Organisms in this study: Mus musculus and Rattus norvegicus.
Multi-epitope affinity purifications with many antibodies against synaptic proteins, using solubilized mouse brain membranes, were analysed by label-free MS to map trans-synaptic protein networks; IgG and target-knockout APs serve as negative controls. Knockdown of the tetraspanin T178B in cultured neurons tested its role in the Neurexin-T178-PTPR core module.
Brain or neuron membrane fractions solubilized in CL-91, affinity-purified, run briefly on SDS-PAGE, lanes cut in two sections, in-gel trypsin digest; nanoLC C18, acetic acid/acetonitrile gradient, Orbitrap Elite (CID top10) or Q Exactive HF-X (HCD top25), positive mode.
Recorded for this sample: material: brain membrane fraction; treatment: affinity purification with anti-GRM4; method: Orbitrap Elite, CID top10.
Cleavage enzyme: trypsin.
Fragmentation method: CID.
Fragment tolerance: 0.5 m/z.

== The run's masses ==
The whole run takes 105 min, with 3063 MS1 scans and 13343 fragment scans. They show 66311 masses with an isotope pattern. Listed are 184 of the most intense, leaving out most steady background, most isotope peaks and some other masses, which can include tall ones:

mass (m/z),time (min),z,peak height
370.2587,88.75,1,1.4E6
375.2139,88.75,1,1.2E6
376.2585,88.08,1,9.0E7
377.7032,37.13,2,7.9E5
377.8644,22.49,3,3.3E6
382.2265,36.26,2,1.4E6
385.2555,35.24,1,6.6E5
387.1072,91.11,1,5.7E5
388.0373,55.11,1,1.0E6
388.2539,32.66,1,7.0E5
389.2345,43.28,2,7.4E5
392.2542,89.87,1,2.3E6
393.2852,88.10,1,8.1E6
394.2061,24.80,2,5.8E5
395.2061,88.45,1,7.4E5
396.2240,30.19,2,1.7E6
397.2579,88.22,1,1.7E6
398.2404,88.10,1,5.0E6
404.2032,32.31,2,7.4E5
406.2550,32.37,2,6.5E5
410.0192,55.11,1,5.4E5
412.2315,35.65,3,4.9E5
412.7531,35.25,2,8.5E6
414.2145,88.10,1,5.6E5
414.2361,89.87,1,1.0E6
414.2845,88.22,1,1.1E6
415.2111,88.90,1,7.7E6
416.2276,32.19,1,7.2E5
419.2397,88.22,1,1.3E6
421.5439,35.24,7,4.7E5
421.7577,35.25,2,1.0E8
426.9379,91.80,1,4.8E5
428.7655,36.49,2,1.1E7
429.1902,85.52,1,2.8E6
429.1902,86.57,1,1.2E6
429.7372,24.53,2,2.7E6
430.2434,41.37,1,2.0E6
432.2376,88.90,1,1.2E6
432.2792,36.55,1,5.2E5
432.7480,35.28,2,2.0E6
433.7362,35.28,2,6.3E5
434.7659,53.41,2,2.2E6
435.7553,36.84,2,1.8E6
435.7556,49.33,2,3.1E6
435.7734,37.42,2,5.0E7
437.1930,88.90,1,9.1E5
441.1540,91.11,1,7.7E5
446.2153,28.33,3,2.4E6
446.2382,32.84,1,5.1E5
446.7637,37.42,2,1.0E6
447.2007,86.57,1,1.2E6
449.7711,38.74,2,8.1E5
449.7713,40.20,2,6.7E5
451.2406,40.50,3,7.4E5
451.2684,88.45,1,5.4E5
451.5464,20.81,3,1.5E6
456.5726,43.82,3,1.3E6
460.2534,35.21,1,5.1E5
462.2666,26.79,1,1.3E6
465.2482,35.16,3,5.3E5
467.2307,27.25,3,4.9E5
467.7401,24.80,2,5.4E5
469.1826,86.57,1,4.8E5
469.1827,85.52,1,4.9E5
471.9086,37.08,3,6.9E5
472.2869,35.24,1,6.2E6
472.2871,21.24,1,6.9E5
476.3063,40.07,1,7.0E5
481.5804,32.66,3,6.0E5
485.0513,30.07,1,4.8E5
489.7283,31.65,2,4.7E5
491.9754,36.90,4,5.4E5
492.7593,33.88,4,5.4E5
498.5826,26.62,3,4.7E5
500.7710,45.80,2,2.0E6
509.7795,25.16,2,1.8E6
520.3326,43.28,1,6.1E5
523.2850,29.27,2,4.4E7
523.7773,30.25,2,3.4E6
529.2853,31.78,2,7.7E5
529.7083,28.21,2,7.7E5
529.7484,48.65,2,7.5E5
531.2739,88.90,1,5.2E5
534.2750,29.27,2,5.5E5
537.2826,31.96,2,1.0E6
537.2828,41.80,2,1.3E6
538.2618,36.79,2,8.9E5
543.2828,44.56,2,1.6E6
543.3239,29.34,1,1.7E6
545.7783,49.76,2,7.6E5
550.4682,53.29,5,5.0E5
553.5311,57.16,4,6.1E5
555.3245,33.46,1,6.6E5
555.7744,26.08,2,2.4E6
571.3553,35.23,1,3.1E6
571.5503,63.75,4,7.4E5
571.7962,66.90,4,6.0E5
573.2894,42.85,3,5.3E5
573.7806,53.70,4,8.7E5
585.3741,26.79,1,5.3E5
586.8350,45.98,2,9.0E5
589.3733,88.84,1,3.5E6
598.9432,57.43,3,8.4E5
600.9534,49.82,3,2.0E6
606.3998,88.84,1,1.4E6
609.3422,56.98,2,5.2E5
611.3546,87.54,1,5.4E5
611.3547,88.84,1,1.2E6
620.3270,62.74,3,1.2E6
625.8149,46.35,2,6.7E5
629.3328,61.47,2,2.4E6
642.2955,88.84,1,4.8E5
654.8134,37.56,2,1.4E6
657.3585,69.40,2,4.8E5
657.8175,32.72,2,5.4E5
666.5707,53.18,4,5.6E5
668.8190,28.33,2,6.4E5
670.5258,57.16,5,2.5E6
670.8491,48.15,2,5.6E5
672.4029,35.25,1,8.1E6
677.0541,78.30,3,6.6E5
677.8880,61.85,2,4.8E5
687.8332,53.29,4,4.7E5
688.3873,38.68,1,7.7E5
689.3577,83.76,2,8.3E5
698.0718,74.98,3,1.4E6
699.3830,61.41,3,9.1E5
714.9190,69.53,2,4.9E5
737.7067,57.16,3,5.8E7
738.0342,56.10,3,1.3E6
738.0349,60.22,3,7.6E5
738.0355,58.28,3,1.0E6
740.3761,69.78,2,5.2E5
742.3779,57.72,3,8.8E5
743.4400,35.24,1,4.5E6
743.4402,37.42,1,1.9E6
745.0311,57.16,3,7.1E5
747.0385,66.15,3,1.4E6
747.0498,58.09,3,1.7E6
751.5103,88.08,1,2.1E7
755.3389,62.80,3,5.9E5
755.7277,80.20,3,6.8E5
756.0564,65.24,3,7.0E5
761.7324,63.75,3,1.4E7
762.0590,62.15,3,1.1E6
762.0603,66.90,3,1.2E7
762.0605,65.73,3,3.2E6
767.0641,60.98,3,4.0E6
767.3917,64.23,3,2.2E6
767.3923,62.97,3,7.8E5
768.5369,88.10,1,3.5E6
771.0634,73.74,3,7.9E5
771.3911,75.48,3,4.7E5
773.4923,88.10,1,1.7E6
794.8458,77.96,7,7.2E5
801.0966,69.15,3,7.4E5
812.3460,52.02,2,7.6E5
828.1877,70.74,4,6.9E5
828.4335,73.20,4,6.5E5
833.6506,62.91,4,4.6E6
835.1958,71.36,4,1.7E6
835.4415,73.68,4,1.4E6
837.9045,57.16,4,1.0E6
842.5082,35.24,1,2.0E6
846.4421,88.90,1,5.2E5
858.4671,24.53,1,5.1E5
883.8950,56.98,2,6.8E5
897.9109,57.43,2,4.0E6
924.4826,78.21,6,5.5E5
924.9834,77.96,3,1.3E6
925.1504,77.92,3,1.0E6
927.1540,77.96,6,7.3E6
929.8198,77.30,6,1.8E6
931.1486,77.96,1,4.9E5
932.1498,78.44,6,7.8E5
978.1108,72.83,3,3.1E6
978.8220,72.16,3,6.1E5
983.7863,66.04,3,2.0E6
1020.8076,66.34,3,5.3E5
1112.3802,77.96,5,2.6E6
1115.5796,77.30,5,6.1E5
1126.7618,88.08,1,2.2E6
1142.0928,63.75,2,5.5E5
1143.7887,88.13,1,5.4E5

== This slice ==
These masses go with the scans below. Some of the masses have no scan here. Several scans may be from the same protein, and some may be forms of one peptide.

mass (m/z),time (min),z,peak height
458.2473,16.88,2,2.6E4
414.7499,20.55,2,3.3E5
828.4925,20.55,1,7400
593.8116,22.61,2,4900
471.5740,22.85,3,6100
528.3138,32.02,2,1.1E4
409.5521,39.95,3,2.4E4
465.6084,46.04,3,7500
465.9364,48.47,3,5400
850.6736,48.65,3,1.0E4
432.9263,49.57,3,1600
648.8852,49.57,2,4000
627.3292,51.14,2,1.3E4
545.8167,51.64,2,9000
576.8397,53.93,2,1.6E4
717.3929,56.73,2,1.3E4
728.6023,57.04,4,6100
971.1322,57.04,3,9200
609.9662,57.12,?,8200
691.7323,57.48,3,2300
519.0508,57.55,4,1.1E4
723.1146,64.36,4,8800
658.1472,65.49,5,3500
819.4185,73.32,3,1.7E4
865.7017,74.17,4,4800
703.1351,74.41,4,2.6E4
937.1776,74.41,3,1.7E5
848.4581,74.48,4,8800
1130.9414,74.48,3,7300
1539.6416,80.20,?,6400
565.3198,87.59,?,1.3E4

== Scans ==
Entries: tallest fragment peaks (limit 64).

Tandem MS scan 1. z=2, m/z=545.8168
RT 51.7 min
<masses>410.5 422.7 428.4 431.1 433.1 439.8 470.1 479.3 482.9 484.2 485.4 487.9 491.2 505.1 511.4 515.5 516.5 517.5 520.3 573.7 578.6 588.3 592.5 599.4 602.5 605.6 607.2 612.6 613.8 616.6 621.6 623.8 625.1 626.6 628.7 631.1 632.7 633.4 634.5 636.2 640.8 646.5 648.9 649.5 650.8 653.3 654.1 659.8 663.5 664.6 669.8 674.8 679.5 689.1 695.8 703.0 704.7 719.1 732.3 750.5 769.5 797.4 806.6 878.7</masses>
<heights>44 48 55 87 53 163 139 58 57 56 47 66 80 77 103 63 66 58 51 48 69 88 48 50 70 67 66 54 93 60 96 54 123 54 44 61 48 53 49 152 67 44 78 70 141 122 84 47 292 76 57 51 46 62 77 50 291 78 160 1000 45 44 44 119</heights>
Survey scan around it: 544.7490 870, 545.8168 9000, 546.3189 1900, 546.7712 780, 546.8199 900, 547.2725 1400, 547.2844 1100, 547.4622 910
ID: no confident match

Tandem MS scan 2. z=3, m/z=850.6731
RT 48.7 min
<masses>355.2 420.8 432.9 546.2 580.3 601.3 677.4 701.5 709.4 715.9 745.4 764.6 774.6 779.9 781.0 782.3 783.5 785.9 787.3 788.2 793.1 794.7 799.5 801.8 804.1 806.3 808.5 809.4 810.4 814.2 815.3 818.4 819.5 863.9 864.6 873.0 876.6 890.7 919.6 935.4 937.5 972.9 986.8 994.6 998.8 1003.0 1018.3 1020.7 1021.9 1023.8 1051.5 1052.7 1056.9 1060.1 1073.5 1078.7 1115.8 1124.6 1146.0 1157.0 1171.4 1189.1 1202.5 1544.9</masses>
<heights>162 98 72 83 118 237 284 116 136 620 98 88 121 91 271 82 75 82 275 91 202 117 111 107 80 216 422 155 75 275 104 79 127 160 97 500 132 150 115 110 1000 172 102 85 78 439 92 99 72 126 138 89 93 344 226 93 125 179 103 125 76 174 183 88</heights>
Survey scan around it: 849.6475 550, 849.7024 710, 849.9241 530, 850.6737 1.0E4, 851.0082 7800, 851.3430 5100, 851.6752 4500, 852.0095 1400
ID: (ac)-MEENMEEGQTQKGC(cam)FEC(cam)C(cam)IK
How sure: 0.99
Protein: Neuronal membrane glycoprotein M6-a (Gpm6a, Q812E9, Rattus norvegicus)
Peak assignments: b4 (546.2), y4 (580.3), y9++ (601.3), b5 (677.4), y5 (709.4), y11++ (715.9), y12++ (779.9), b6 (806.3), y13++ (808.5), y14++ (873.0), b7 (935.4), y15++ (937.5), y16++ (1003.0), b17-H2O++ (1056.9), y17++ (1060.1), y8 (1073.5), y18++ (1124.6), b18++ (1146.0), y19++ (1189.1), b19++ (1202.5)

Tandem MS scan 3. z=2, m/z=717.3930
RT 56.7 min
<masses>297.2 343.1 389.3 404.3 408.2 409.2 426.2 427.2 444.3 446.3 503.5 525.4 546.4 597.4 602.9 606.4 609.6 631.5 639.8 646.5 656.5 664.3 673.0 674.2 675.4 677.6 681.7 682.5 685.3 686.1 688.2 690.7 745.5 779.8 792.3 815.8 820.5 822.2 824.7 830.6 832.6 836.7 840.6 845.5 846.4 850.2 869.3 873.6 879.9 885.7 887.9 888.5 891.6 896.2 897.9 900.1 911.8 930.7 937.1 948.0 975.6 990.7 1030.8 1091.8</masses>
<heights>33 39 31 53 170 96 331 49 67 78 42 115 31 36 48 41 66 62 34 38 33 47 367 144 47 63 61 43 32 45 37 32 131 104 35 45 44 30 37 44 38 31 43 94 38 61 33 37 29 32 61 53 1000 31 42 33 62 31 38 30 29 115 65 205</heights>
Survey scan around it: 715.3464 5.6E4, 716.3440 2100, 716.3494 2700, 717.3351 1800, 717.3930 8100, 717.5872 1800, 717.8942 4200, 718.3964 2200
ID: (fo)-NSITVPYKVWAK
How sure: 0.85
Protein: Transcriptional activator protein Pur-alpha (Pura, P42669, Mus musculus)
Peak assignments: y3 (404.3), b4 (444.3), y4 (503.5), b5-H2O (525.4), y9++ (546.4), y5 (631.5), y11++ (646.5), y7-H2O (873.6), y7 (891.6), y8 (990.7), b9 (1030.8), y9 (1091.8)

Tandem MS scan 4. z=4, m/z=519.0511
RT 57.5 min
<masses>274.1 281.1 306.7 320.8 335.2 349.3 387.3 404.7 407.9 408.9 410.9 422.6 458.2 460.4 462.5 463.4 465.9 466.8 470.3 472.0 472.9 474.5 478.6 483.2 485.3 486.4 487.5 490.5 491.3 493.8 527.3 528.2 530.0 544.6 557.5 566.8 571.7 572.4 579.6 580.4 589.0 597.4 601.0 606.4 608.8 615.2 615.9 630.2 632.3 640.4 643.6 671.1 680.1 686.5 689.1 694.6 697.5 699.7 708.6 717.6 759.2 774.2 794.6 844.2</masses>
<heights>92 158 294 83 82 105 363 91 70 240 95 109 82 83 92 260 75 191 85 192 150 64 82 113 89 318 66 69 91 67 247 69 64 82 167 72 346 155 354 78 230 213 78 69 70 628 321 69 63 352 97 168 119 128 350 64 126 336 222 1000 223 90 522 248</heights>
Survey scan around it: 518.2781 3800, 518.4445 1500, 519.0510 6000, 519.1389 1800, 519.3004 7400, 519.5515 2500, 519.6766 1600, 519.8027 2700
ID: ADRLAIGFSTVQKEAVLVR
How sure: 0.99
Protein: Neurexin-1 (Nrxn1, Q9CS84, Mus musculus)
Peak assignments: y2 (274.1), b6++ (320.8), b7++ (349.3), y3 (387.3), y7++ (407.9), y8++ (472.0), y4 (486.4), y4 M+1 (487.5), b5 (527.3), b5 M+1 (528.2), y5 or b11-H2O++ (557.5), y11-H2O++ (606.4), y11++ (615.2), b6 (640.4), y6 (686.5), y12++ (689.1), b13++ (694.6), b7 (697.5), y13++ (717.6), b14++ (759.2), y14++ (774.2), b15++ (794.6), b16++ (844.2)

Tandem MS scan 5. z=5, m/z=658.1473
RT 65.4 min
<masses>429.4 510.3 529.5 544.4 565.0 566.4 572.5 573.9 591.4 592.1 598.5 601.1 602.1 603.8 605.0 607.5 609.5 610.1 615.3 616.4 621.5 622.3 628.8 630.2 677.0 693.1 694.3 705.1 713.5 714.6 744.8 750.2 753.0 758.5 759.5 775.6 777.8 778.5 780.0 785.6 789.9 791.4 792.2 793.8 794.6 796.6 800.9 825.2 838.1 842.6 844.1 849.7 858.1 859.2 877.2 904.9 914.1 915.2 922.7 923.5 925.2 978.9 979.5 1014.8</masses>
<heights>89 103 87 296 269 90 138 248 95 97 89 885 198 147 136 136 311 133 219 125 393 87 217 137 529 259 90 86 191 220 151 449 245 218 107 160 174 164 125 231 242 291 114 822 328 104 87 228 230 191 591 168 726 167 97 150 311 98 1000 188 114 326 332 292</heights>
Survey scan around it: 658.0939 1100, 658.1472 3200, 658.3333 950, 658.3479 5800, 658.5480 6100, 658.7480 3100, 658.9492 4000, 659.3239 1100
ID: IGVKFNVGTDDIAIEESNAIINDGKYHVVR
How sure: 0.99
Protein: Neurexin-1 (Nrxn1, Q9CS84, Mus musculus)
Peak assignments: y4 (510.3), b11++ (573.9), y10++ (601.1), y18+++ (677.0), y13++ (750.2), b7 (758.5), b7 M+1 (759.5), y23+++ (844.1), y15++ (858.1), y16++ (922.7), y17++ (978.9), y18++ (1014.8)

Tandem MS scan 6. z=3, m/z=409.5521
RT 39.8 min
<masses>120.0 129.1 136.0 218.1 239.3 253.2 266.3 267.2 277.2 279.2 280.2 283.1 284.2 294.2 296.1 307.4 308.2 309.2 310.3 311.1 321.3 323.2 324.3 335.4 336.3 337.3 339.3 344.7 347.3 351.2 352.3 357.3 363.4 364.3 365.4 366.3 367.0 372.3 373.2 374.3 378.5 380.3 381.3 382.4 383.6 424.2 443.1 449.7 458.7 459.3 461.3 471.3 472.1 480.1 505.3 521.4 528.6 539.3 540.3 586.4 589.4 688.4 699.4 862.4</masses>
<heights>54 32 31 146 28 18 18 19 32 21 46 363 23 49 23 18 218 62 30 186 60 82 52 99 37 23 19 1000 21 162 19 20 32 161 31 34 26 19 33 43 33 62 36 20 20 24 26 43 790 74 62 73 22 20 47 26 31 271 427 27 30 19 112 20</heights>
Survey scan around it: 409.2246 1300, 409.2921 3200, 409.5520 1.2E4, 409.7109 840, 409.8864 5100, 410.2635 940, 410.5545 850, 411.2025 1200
ID: FYLDVKQN(deam)AK
How sure: 0.80
Lower-ranked matches: FYLDVKQ(deam)NAK, probability 0.15
Protein: Transcriptional activator protein Pur-alpha (Pura, P42669, Mus musculus) (or a close relative)
Peak assignments (top candidate): y1-H2O (129.1), imm(Y) (136.0), y2 (218.1), a2 (283.1), b2 (311.1), y6++ (344.7), b3 (424.2), y8++ (458.7), y4 (461.3), b8++ (505.3), b4 (539.3), y9++ (540.3), y5 (589.4), y6 (688.4)

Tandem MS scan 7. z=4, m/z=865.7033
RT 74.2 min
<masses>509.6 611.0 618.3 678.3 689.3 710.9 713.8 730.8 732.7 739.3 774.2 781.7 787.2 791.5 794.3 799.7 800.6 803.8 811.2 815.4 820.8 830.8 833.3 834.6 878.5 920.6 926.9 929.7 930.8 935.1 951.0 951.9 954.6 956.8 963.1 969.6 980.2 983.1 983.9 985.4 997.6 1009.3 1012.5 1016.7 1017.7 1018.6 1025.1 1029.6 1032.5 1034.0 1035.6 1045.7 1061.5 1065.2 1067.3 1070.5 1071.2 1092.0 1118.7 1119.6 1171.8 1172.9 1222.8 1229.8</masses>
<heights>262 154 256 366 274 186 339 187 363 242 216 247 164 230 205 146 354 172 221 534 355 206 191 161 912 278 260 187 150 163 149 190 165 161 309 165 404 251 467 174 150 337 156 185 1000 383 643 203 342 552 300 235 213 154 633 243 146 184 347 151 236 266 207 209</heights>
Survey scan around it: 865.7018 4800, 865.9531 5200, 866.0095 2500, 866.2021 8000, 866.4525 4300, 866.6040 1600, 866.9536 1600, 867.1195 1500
ID: IHGVVAFKC(cam)ENVATLDPITFETPESFISLPK
How sure: 0.99
Protein: Neurexin-1 (Nrxn1, Q9CS84, Mus musculus)
Peak assignments: y9++ (509.6), b12++ (678.3), b13++ (713.8), y7 (791.5), b22+++ (815.4), b15++ (820.8), b8-H2O (834.6), y8 (920.6), b17++ (926.9), b18++ (983.1), b9 (1012.5), y9 (1017.7), y9 M+1 (1018.6), b19++ (1034.0), b28+++ (1035.6), y10 (1118.7), y10 M+1 (1119.6), b21++ (1171.8), y11-H2O (1229.8)

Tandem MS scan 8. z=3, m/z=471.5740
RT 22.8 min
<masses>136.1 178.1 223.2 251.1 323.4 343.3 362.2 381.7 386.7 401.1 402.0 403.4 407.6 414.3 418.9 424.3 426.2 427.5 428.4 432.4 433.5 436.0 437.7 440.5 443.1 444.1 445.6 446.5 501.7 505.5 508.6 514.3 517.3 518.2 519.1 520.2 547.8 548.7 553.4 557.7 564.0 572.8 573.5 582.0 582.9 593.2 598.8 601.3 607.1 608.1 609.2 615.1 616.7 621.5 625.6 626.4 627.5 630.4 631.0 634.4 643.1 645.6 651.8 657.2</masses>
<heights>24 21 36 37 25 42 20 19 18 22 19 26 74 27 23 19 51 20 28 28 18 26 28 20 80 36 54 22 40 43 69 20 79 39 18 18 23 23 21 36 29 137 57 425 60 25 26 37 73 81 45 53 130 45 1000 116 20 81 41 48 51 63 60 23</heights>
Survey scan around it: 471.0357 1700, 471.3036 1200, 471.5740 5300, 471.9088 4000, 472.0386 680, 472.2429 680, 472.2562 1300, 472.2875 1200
ID: YSEEMKKIQEK
How sure: 0.90
Protein: Transcriptional activator protein Pur-alpha (Pura, P42669, Mus musculus)
Peak assignments: b2 (251.1), y9-H2O++ (572.8), y9++ (582.0), y10-H2O++ or y10-NH3++ (616.7), y10++ (625.6)

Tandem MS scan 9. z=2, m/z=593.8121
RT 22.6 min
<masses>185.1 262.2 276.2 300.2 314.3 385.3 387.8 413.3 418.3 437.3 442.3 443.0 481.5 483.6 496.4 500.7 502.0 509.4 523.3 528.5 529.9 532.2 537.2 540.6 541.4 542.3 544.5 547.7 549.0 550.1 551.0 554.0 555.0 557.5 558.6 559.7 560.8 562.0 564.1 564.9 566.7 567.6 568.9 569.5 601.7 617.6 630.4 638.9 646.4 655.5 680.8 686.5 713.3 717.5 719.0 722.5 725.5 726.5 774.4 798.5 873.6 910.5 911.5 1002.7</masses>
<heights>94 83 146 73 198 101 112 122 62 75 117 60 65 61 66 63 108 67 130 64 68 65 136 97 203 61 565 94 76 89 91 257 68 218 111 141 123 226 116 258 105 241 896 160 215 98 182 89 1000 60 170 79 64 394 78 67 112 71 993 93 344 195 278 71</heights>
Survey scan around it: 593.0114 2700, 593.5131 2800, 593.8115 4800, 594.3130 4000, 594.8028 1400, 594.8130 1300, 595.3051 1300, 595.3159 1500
ID: IAEVGAGGNKS(fo)R
How sure: 0.45
Lower-ranked matches: IAEVGAGGNK(fo)SR, probability 0.40
Protein: Transcriptional activator protein Pur-alpha (Pura, P42669, Mus musculus)
Peak assignments (top candidate): b2 (185.1), b3 (314.3), a4 (385.3), y8++ (387.8), b4 (413.3), y3 (418.3), y9++ (437.3), a5 (442.3), y10++ (502.0), b6-H2O (523.3), y11-H2O++ (528.5), b6 (541.4), b6 M+1 (542.3), y6 (646.4), b8 (655.5), y7 (717.5), y8 (774.4), y9 (873.6), y10 (1002.7)

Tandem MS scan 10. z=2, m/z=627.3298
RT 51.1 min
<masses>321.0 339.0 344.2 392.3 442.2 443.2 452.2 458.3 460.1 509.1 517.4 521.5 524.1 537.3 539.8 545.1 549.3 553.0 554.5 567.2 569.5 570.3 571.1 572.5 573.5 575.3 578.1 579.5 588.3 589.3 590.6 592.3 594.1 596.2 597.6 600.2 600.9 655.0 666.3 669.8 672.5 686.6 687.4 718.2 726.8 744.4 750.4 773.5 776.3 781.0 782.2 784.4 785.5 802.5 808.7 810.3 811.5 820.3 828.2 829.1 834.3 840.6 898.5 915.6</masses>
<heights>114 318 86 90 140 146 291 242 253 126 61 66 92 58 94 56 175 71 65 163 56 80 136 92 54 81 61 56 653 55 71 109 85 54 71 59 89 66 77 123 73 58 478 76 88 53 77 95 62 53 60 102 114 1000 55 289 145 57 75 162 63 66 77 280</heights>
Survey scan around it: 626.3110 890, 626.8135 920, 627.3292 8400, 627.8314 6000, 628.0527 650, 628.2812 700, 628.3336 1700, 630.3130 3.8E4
ID: (fo)-FYLDVKQNAK
How sure: 0.85
Protein: Transcriptional activator protein Pur-alpha (Pura, P42669, Mus musculus) (or a close relative)
Peak assignments: b2-H2O (321.0), b2 (339.0), y6++ (344.2), y4-H2O (442.2), y4-NH3 (443.2), b3 (452.2), y8++ (458.3), y4 (460.1), y9++ (539.8), b4-H2O (549.3), b4 (567.2), y5 (588.3), y5 M+1 (589.3), b5 (666.3), y6 (687.4), b6-H2O (776.3), y7-H2O (784.4), y7 (802.5), y8-NH3 (898.5), y8 (915.6)

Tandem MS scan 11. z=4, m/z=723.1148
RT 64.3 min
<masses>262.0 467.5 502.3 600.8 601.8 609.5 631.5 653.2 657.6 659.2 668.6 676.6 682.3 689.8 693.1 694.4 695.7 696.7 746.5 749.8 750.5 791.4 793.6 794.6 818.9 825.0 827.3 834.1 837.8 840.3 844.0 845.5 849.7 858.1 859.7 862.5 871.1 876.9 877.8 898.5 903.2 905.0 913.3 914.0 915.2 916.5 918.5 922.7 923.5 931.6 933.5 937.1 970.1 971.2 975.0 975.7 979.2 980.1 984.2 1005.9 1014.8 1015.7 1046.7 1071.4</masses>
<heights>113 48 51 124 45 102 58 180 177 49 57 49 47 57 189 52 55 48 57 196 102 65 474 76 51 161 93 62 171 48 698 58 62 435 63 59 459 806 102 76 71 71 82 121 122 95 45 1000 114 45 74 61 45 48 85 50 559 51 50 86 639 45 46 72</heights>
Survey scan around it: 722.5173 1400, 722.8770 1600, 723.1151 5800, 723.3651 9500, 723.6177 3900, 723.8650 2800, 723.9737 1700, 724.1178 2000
Compared with scan 5, the neutral mass is about 397.27 Da lighter. The peaks in common include that scan's y10++, y13++, y15++, y16++, y17++, y18++ and y23+++.
ID: FNVGTDDIAIEESNAIINDGKYHVVR
How sure: 0.99
Protein: Neurexin-1 (Nrxn1, Q9CS84, Mus musculus)
Peak assignments: b2 (262.0), y10++ (600.8), y11++ (657.6), y12++ (693.1), y13++ (749.8), y14++ (793.6), y22+++ (825.0), y23+++ (844.0), y15++ (858.1), b8 (862.5), y24+++ (876.9), y16++ (922.7), b9 (933.5), y17++ (979.2), y18-NH3++ or y18-H2O++ (1005.9), y18++ (1014.8)

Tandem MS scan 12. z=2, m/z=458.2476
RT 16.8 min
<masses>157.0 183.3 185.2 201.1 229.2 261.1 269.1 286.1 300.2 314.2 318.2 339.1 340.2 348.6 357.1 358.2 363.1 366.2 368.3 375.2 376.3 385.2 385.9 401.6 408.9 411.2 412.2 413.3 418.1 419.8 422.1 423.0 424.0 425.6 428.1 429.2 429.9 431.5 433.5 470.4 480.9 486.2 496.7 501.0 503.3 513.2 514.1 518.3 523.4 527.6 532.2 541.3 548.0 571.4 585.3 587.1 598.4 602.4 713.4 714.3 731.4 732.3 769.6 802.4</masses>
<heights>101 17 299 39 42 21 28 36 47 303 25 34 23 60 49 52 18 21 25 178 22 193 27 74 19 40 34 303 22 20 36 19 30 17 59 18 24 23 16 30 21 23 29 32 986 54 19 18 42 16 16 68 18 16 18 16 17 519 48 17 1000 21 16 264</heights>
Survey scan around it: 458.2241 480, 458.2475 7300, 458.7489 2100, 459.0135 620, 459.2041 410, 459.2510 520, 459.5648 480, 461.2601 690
ID: IAEVGAGGNK
How sure: 0.99
Protein: Transcriptional activator protein Pur-alpha (Pura, P42669, Mus musculus)
Peak assignments: a2 (157.0), b2 (185.2), y2 (261.1), y3-H2O (300.2), b3 (314.2), y3 (318.2), y4-NH3 (358.2), y8++ (366.2), y4 (375.2), y4 M+1 (376.3), a4 (385.2), b4 (413.3), b5 (470.4), y6-NH3 (486.2), y6 (503.3), b6 (541.3), b7 (598.4), y7 (602.4), y8-H2O (713.4), y8-H2O M+1 (714.3), y8 (731.4), y8 M+1 (732.3), y9 (802.4)

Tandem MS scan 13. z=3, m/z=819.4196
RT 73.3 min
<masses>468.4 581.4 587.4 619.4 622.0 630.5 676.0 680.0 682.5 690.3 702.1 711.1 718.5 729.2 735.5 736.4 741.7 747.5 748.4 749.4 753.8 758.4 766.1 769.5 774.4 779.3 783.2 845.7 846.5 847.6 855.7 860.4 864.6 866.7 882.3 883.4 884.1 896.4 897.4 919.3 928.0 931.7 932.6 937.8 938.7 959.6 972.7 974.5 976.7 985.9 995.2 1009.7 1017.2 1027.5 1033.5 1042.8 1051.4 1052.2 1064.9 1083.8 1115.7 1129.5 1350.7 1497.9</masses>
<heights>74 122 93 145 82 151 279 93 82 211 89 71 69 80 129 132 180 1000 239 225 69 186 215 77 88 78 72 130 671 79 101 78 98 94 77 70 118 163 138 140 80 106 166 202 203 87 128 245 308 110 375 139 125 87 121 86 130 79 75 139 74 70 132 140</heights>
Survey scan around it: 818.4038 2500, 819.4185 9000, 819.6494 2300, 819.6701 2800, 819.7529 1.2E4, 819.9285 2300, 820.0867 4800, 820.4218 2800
ID: IIQLLDDYPKC(triox)FIVGADNVGSK
How sure: 0.85
Protein: Large ribosomal subunit protein uL10 (Rplp0, P19945, Rattus norvegicus)
Peak assignments: b4 (468.4), b5 (581.4), y6 (619.4), b11++ (676.0), y7 (690.3), y8 (747.5), y8 M+1 (748.4), y9 (846.5), y9 M+1 (847.6), b14++ (855.7), b15++ (884.1), y17++ (938.7), y10 (959.6), b8 (974.5), b17++ (976.7), y18++ (995.2), y19++ (1051.4), b19++ (1083.8), y20++ (1115.7), b11 (1350.7), b12 (1497.9)

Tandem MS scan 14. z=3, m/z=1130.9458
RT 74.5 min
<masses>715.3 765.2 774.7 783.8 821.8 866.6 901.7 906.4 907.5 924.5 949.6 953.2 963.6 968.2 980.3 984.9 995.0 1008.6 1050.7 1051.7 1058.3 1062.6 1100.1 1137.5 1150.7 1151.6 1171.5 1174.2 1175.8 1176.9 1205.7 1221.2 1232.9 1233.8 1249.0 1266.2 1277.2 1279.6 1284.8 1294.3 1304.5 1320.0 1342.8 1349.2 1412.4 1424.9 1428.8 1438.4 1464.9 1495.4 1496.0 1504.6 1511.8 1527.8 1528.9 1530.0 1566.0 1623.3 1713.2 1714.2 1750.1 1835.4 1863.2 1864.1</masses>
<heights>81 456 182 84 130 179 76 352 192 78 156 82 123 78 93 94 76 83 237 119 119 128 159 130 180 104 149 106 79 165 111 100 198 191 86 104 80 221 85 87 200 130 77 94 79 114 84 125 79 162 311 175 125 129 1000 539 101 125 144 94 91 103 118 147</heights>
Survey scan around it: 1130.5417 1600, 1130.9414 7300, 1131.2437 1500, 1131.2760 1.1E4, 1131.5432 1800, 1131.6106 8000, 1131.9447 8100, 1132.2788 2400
ID: (pyro)-QTVNRGPGLGSTQGQTIALPAQGLIEFRDALAK
How sure: 0.99
Protein: Transcriptional activator protein Pur-alpha (Pura, P42669, Mus musculus)
Peak assignments: y14++ (765.2), b16-H2O++ (774.7), b16++ (783.8), y15++ (821.8), b18-H2O++ (866.6), b9 (906.4), b9 M+1 (907.5), y8 (949.6), b10 (963.6), b11 (1050.7), b11 M+1 (1051.7), y9 (1062.6), y22++ (1171.5), y10 (1175.8), y11 (1232.9), y11 M+1 (1233.8), b13 (1279.6), y12-H2O (1342.8), b15 (1464.9), b29++ (1495.4), y14-NH3 (1511.8), y14 (1528.9), y14 M+1 (1530.0), b16 (1566.0), b32++ (1623.3), y16 (1713.2), y16 M+1 (1714.2), b18 (1750.1), b19 (1863.2), b19 M+1 (1864.1)

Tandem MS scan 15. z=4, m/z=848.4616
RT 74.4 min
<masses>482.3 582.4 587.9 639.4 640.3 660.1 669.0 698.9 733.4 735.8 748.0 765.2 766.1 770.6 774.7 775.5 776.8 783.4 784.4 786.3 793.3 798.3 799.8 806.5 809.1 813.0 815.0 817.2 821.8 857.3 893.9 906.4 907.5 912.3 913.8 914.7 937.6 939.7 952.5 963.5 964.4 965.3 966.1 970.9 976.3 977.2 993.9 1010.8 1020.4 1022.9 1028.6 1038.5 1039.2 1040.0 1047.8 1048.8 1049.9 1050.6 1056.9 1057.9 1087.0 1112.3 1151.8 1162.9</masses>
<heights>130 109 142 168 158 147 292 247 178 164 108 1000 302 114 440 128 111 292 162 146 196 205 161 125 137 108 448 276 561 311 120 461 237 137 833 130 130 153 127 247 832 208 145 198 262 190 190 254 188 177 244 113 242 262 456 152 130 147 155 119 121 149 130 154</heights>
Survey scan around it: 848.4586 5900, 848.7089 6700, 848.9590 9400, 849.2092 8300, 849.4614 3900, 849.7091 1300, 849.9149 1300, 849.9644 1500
Same neutral mass as scan 14, in a different charge state and at about the same time. Recurring here: that scan's b9, b10, b11, b16++ and y15++.
ID: (pyro)-QTVNRGPGLGSTQGQTIALPAQGLIEFRDALAK
How sure: 0.99
Protein: Transcriptional activator protein Pur-alpha (Pura, P42669, Mus musculus)
Peak assignments: b10++ (482.3), b5 (582.4), b6 (639.4), b14++ (669.0), b16++ (783.4), b8 (793.3), y15++ (821.8), y16++ (857.3), b9 (906.4), b9 M+1 (907.5), y17++ (913.8), b10 (963.5), y18++ (964.4), b11 (1050.6)

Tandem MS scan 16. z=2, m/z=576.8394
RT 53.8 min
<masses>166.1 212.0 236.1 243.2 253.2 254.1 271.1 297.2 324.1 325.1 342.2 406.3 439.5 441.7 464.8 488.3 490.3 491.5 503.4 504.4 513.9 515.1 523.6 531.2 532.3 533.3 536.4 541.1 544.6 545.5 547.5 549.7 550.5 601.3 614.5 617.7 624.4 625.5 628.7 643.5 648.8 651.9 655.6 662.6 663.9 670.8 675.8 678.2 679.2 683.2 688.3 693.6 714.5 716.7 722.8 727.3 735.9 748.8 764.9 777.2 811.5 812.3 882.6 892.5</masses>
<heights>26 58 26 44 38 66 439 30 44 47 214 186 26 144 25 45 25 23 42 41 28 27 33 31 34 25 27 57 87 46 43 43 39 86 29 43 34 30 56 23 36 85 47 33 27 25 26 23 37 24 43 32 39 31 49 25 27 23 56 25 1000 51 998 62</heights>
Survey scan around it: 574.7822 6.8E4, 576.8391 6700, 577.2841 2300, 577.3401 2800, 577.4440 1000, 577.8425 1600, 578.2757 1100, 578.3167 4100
ID: NGVAPIIDVVR
How sure: 0.99
Protein: Large ribosomal subunit protein uL15 (Rpl27a, P18445, Rattus norvegicus)
Peak assignments: a3 (243.2), b3-H2O (253.2), b3-NH3 (254.1), b3 (271.1), b4-H2O (324.1), b4-NH3 (325.1), b4 (342.2), y7++ (406.3), y8++ (441.7), y4 (488.3), y5 (601.3), y6 (714.5), y7 (811.5), y8 (882.6)

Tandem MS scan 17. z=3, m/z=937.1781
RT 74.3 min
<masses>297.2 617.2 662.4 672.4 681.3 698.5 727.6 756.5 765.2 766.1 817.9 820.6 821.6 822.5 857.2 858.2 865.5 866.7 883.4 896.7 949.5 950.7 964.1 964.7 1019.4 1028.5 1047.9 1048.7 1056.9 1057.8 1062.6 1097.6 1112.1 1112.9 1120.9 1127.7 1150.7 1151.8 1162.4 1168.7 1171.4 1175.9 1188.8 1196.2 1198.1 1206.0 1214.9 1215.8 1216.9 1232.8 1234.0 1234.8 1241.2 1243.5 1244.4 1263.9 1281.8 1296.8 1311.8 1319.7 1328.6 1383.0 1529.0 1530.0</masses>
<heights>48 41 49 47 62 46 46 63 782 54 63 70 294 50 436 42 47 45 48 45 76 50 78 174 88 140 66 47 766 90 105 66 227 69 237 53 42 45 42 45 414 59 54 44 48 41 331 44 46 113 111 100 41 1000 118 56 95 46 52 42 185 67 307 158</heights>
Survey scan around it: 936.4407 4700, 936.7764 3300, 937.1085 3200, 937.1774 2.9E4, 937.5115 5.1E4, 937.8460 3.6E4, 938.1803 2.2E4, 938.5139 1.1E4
Compared with scan 14, this peptide measures about 581.30 Da lighter. The peaks in common include scan 14's y8, y9, y11, y14, y14++, y15++ and y22++. Moved by the same mass: that scan's b13 to 698.5 (b8 here), b15 to 883.4 (b10 here), b18 to 1168.7 (b13 here), b19 to 1281.8 (b14 here).
ID: GPGLGSTQGQTIALPAQGLIEFRDALAK
How sure: 0.99
Protein: Transcriptional activator protein Pur-alpha (Pura, P42669, Mus musculus)
Peak assignments: b8 (698.5), y14++ (765.2), b18++ (817.9), y7 (820.6), y15++ (821.6), y16++ (857.2), b10 (883.4), y8 (949.5), y8 M+1 (950.7), y18++ (964.1), y19-H2O++ (1019.4), y19++ (1028.5), y20++ (1056.9), y9 (1062.6), b12 (1097.6), y21-NH3++ or y21-H2O++ (1112.1), y21++ (1120.9), b13-H2O (1150.7), b13 (1168.7), y22++ (1171.4), y23++ (1214.9), y11 (1232.8), y24++ (1243.5), b14 (1281.8), b26++ (1296.8), y26++ (1328.6), y14 (1529.0), y14 M+1 (1530.0)

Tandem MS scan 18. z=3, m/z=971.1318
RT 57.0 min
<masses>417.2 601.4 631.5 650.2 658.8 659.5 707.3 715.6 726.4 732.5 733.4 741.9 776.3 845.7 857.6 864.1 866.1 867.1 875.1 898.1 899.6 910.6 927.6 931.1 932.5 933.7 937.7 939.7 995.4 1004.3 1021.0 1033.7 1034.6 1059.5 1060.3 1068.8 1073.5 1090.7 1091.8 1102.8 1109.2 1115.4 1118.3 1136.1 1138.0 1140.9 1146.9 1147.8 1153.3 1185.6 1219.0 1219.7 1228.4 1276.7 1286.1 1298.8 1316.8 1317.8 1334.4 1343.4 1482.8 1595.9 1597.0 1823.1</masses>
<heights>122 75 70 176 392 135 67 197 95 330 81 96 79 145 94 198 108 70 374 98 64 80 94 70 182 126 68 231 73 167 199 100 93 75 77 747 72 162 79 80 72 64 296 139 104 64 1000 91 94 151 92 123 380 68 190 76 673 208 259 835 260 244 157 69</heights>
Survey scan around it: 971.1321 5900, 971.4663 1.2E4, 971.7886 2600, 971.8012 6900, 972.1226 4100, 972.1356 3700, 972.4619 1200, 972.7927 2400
ID: LIDDYGVEEEPAELPEGTSLTVDNKR with a sodium ion in place of a proton (+21.982 Da); the site is not settled
How sure: 0.90
Protein: Transcriptional activator protein Pur-alpha (Pura, P42669, Mus musculus)
Peak assignments: y3 (417.2), y5 (631.5), y12++ (658.8), y13++ or y6-NH3 (715.6), y6 (732.5), y6 M+1 (733.4), b13++ (741.9), b7 (776.3), y7 (845.7), y23+++ (857.6), y16++ (864.1), y8 (932.5), y8 M+1 (933.7), y17++ (939.7), y18++ (1004.3), y9 (1033.7), y19++ (1068.8), y10 (1090.7), y10 M+1 (1091.8), y20-H2O++ (1109.2), y20++ (1118.3), y21++ (1146.9), b10 (1185.6), y11 (1219.7), y22++ (1228.4), y23-H2O++ (1276.7), y23++ (1286.1), y12-H2O (1298.8), y12 (1316.8), y12 M+1 (1317.8), y24-H2O++ (1334.4), y24++ (1343.4), b13 (1482.8), b14 (1595.9), b14 M+1 (1597.0)

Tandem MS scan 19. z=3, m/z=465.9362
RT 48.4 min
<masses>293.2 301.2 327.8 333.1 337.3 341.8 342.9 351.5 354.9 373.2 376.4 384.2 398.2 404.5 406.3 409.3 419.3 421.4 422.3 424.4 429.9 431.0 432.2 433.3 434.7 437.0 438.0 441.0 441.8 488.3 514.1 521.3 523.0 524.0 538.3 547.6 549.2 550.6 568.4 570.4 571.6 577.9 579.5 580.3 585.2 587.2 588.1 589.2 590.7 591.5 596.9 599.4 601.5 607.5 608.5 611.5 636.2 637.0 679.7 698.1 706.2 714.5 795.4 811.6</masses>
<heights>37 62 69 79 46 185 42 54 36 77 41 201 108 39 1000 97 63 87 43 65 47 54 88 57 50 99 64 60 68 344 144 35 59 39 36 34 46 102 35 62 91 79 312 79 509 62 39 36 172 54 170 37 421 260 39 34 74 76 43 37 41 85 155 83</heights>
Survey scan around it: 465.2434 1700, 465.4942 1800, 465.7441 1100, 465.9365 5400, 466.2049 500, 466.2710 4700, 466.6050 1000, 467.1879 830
Against scan 16, the neutral mass is about 243.12 Da heavier. Recurring here: scan 16's y4, y5, y6, y7 and y7++. Shifted by that mass: that scan's b3 to 514.1 (b5 here), b4 to 585.2 (b6 here).
ID: NKN(deam)GVAPIIDVVR
How sure: 0.75
Lower-ranked matches: N(deam)KNGVAPIIDVVR, probability 0.20
Protein: Large ribosomal subunit protein uL15 (Rpl27a, P18445, Rattus norvegicus)
Peak assignments (top candidate): b7++ (341.8), y3 (373.2), b8++ or b4-NH3 (398.2), y7++ (406.3), y4 (488.3), b5 (514.1), b6 (585.2), y5 (601.5), y6 (714.5), b8 (795.4), y7 (811.6)

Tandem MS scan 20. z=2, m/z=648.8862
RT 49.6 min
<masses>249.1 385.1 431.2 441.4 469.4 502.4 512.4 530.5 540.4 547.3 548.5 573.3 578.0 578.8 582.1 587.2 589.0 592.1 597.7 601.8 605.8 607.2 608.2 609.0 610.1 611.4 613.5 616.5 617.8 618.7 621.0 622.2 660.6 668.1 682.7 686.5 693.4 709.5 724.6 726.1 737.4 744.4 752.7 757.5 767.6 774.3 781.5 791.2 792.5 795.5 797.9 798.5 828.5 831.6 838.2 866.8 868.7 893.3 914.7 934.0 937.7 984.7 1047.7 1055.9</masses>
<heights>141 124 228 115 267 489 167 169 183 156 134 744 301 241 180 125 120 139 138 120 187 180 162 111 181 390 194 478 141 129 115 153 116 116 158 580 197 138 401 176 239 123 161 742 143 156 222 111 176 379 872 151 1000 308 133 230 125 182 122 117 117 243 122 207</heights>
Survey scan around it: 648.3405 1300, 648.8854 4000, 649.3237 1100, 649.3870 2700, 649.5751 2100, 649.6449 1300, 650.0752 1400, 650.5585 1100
ID: AAVAK(fo)AAIAAAAAAK
How sure: 0.90
Protein: Large ribosomal subunit protein eL14 (Rpl14, Q63507, Rattus norvegicus)
Peak assignments: y5 (431.2), a5 (441.4), b5 (469.4), y6 (502.4), a6 (512.4), b6 (540.4), y7 (573.3), y13++ (578.0), b7 (611.4), y14++ (613.5), y8 (686.5), b8 (724.6), y9 (757.5), b9 (795.5), y10 (828.5), b11 (937.7), y11 (984.7)

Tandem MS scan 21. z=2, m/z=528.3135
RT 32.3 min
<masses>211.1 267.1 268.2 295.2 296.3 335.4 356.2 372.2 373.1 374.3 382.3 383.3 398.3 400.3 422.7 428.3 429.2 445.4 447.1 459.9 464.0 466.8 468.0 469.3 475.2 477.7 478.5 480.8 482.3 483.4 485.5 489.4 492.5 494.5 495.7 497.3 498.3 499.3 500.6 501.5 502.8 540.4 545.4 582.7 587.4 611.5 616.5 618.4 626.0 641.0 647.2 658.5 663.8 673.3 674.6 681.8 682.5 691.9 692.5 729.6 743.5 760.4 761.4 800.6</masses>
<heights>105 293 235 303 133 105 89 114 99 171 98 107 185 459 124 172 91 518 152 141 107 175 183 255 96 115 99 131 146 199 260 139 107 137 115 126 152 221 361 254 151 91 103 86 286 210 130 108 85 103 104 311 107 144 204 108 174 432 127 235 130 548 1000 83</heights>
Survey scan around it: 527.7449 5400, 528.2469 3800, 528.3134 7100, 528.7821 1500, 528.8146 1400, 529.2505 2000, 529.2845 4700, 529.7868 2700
ID: AAIAAAAAAK(fo)AK
How sure: 0.70
Lower-ranked matches: AAIAAAAAAKAK(fo), probability 0.20
Protein: Large ribosomal subunit protein eL14 (Rpl14, Q63507, Rattus norvegicus)
Peak assignments (top candidate): y3 (374.3), b5 (398.3), y4 (445.4), b6 (469.3), b7 (540.4), y6 (587.4), b8 (611.5), y7 (658.5), b9 (682.5), y8 (729.6), y9 (800.6)

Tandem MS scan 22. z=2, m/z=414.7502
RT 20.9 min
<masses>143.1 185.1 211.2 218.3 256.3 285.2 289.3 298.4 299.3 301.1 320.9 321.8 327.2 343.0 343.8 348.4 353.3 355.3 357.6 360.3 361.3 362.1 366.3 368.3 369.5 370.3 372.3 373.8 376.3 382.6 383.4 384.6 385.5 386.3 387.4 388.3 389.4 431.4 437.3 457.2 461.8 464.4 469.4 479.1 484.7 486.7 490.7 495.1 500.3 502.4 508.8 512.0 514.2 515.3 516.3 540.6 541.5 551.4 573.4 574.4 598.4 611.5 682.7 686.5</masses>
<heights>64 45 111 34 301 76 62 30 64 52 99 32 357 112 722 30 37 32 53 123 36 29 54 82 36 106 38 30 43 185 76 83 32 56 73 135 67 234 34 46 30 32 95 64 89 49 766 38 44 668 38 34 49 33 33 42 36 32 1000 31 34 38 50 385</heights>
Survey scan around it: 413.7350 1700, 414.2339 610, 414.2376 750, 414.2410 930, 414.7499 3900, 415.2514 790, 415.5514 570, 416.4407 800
Relative to scan 20, this peptide measures about 468.27 Da lighter. Recurring here: that scan's y5, y6, y7 and y8. Shifted by that mass: that scan's b7 to 143.1 (b2 here), b8 to 256.3 (b3 here), b9 to 327.2 (b4 here), b11 to 469.4 (b6 here), y9 to 289.3 (y3 here).
ID: AAIAAAAAAK
How sure: 0.99
Protein: Large ribosomal subunit protein eL14 (Rpl14, Q63507, Rattus norvegicus)
Peak assignments: b2 (143.1), y2 (218.3), b3 (256.3), y3 (289.3), a4 (299.3), b4 (327.2), y8++ (343.8), y4 (360.3), y4 M+1 (361.3), a5 (370.3), y5 (431.4), b6 (469.4), y6 (502.4), y7 (573.4), y7 M+1 (574.4), b8 (611.5), y8 (686.5)

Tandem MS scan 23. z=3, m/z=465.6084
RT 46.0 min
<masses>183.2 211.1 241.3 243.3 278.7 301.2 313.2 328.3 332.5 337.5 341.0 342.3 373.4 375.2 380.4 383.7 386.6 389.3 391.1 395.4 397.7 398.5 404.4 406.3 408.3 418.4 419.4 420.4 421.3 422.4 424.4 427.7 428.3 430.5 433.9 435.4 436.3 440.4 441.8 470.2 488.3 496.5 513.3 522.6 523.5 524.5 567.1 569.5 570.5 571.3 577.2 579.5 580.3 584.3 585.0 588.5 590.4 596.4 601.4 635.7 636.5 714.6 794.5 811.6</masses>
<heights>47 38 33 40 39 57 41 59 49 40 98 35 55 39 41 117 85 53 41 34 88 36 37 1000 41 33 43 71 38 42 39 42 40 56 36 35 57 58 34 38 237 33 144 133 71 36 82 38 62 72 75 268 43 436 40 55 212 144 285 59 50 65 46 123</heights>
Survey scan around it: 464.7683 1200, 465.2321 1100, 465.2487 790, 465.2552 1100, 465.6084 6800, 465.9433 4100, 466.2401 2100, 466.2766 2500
Relative to scan 16, this peptide measures about 242.14 Da heavier. The peaks in common include that scan's y4, y5, y6, y7, y7++ and y8++. Shifted by that mass: scan 16's b3 to 513.3 (b5 here), b4 to 584.3 (b6 here).
ID: NKNGVAPIIDVVR
How sure: 0.99
Protein: Large ribosomal subunit protein uL15 (Rpl27a, P18445, Rattus norvegicus)
Peak assignments: b2 (243.3), b7++ (341.0), y3 (373.4), y7++ (406.3), y8++ (441.8), y4 (488.3), b5 (513.3), b6 (584.3), y5 (601.4), y6 (714.6), b8 (794.5), y7 (811.6)

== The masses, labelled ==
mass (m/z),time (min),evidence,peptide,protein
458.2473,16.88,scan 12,IAEVGAGGNK,Pura
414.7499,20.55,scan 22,AAIAAAAAAK,Rpl14
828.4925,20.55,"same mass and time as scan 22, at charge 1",AAIAAAAAAK,Rpl14
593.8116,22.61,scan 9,IAEVGAGGNKS(fo)R (site uncertain),Pura
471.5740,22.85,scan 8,YSEEMKKIQEK,Pura
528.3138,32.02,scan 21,AAIAAAAAAK(fo)AK (site uncertain),Rpl14
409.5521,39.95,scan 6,FYLDVKQN(deam)AK (site uncertain),Pura (or a close relative)
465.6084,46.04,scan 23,NKNGVAPIIDVVR,Rpl27a
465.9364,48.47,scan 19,NKN(deam)GVAPIIDVVR (site uncertain),Rpl27a
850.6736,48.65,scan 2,(ac)-MEENMEEGQTQKGC(cam)FEC(cam)C(cam)IK,Gpm6a
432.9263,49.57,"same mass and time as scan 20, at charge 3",AAVAK(fo)AAIAAAAAAK,Rpl14
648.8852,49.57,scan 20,AAVAK(fo)AAIAAAAAAK,Rpl14
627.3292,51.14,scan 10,(fo)-FYLDVKQNAK,Pura (or a close relative)
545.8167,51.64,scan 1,unlabelled,-
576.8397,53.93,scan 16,NGVAPIIDVVR,Rpl27a
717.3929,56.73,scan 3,(fo)-NSITVPYKVWAK,Pura
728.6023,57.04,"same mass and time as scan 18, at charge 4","LIDDYGVEEEPAELPEGTSLTVDNKR and a sodium ion in place of a proton (+21.982 Da), position not fixed by the fragments",Pura
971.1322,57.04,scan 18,LIDDYGVEEEPAELPEGTSLTVDNKR with a sodium ion in place of a proton (+21.982 Da) (unlocalised),Pura
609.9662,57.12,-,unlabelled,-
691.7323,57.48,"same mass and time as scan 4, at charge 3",ADRLAIGFSTVQKEAVLVR,Nrxn1
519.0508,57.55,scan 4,ADRLAIGFSTVQKEAVLVR,Nrxn1
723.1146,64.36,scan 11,FNVGTDDIAIEESNAIINDGKYHVVR,Nrxn1
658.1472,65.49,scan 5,IGVKFNVGTDDIAIEESNAIINDGKYHVVR,Nrxn1
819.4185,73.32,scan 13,IIQLLDDYPKC(triox)FIVGADNVGSK,Rplp0
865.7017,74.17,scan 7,IHGVVAFKC(cam)ENVATLDPITFETPESFISLPK,Nrxn1
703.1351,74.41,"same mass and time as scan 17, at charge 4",GPGLGSTQGQTIALPAQGLIEFRDALAK,Pura
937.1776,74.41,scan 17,GPGLGSTQGQTIALPAQGLIEFRDALAK,Pura
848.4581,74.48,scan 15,(pyro)-QTVNRGPGLGSTQGQTIALPAQGLIEFRDALAK,Pura
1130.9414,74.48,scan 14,(pyro)-QTVNRGPGLGSTQGQTIALPAQGLIEFRDALAK,Pura
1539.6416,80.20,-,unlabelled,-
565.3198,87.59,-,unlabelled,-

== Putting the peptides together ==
- Scans 3, 6, 8, 9, 10, 12, 14, 15, 17 and 18: 8 peptides of Transcriptional activator protein Pur-alpha (Pura, P42669, Mus musculus). These scans cover residues 72-81, 87-98, 171-229, 254-265 and 273-283 of its 321 residues. 1 of the peptides could also come from a close relative.
- Scans 4, 5, 7 and 11: 4 peptides of Neurexin-1 (Nrxn1, Q9CS84, Mus musculus). These scans cover residues 472-502, 1156-1174 and 1194-1223 of its 1514 residues.
- Scans 16, 19 and 23: 2 peptides of Large ribosomal subunit protein uL15 (Rpl27a, P18445, Rattus norvegicus). These scans cover residues 93-105 of its 148 residues.
- Scans 20, 21 and 22: 3 peptides of Large ribosomal subunit protein eL14 (Rpl14, Q63507, Rattus norvegicus). These scans cover residues 143-159 of its 214 residues.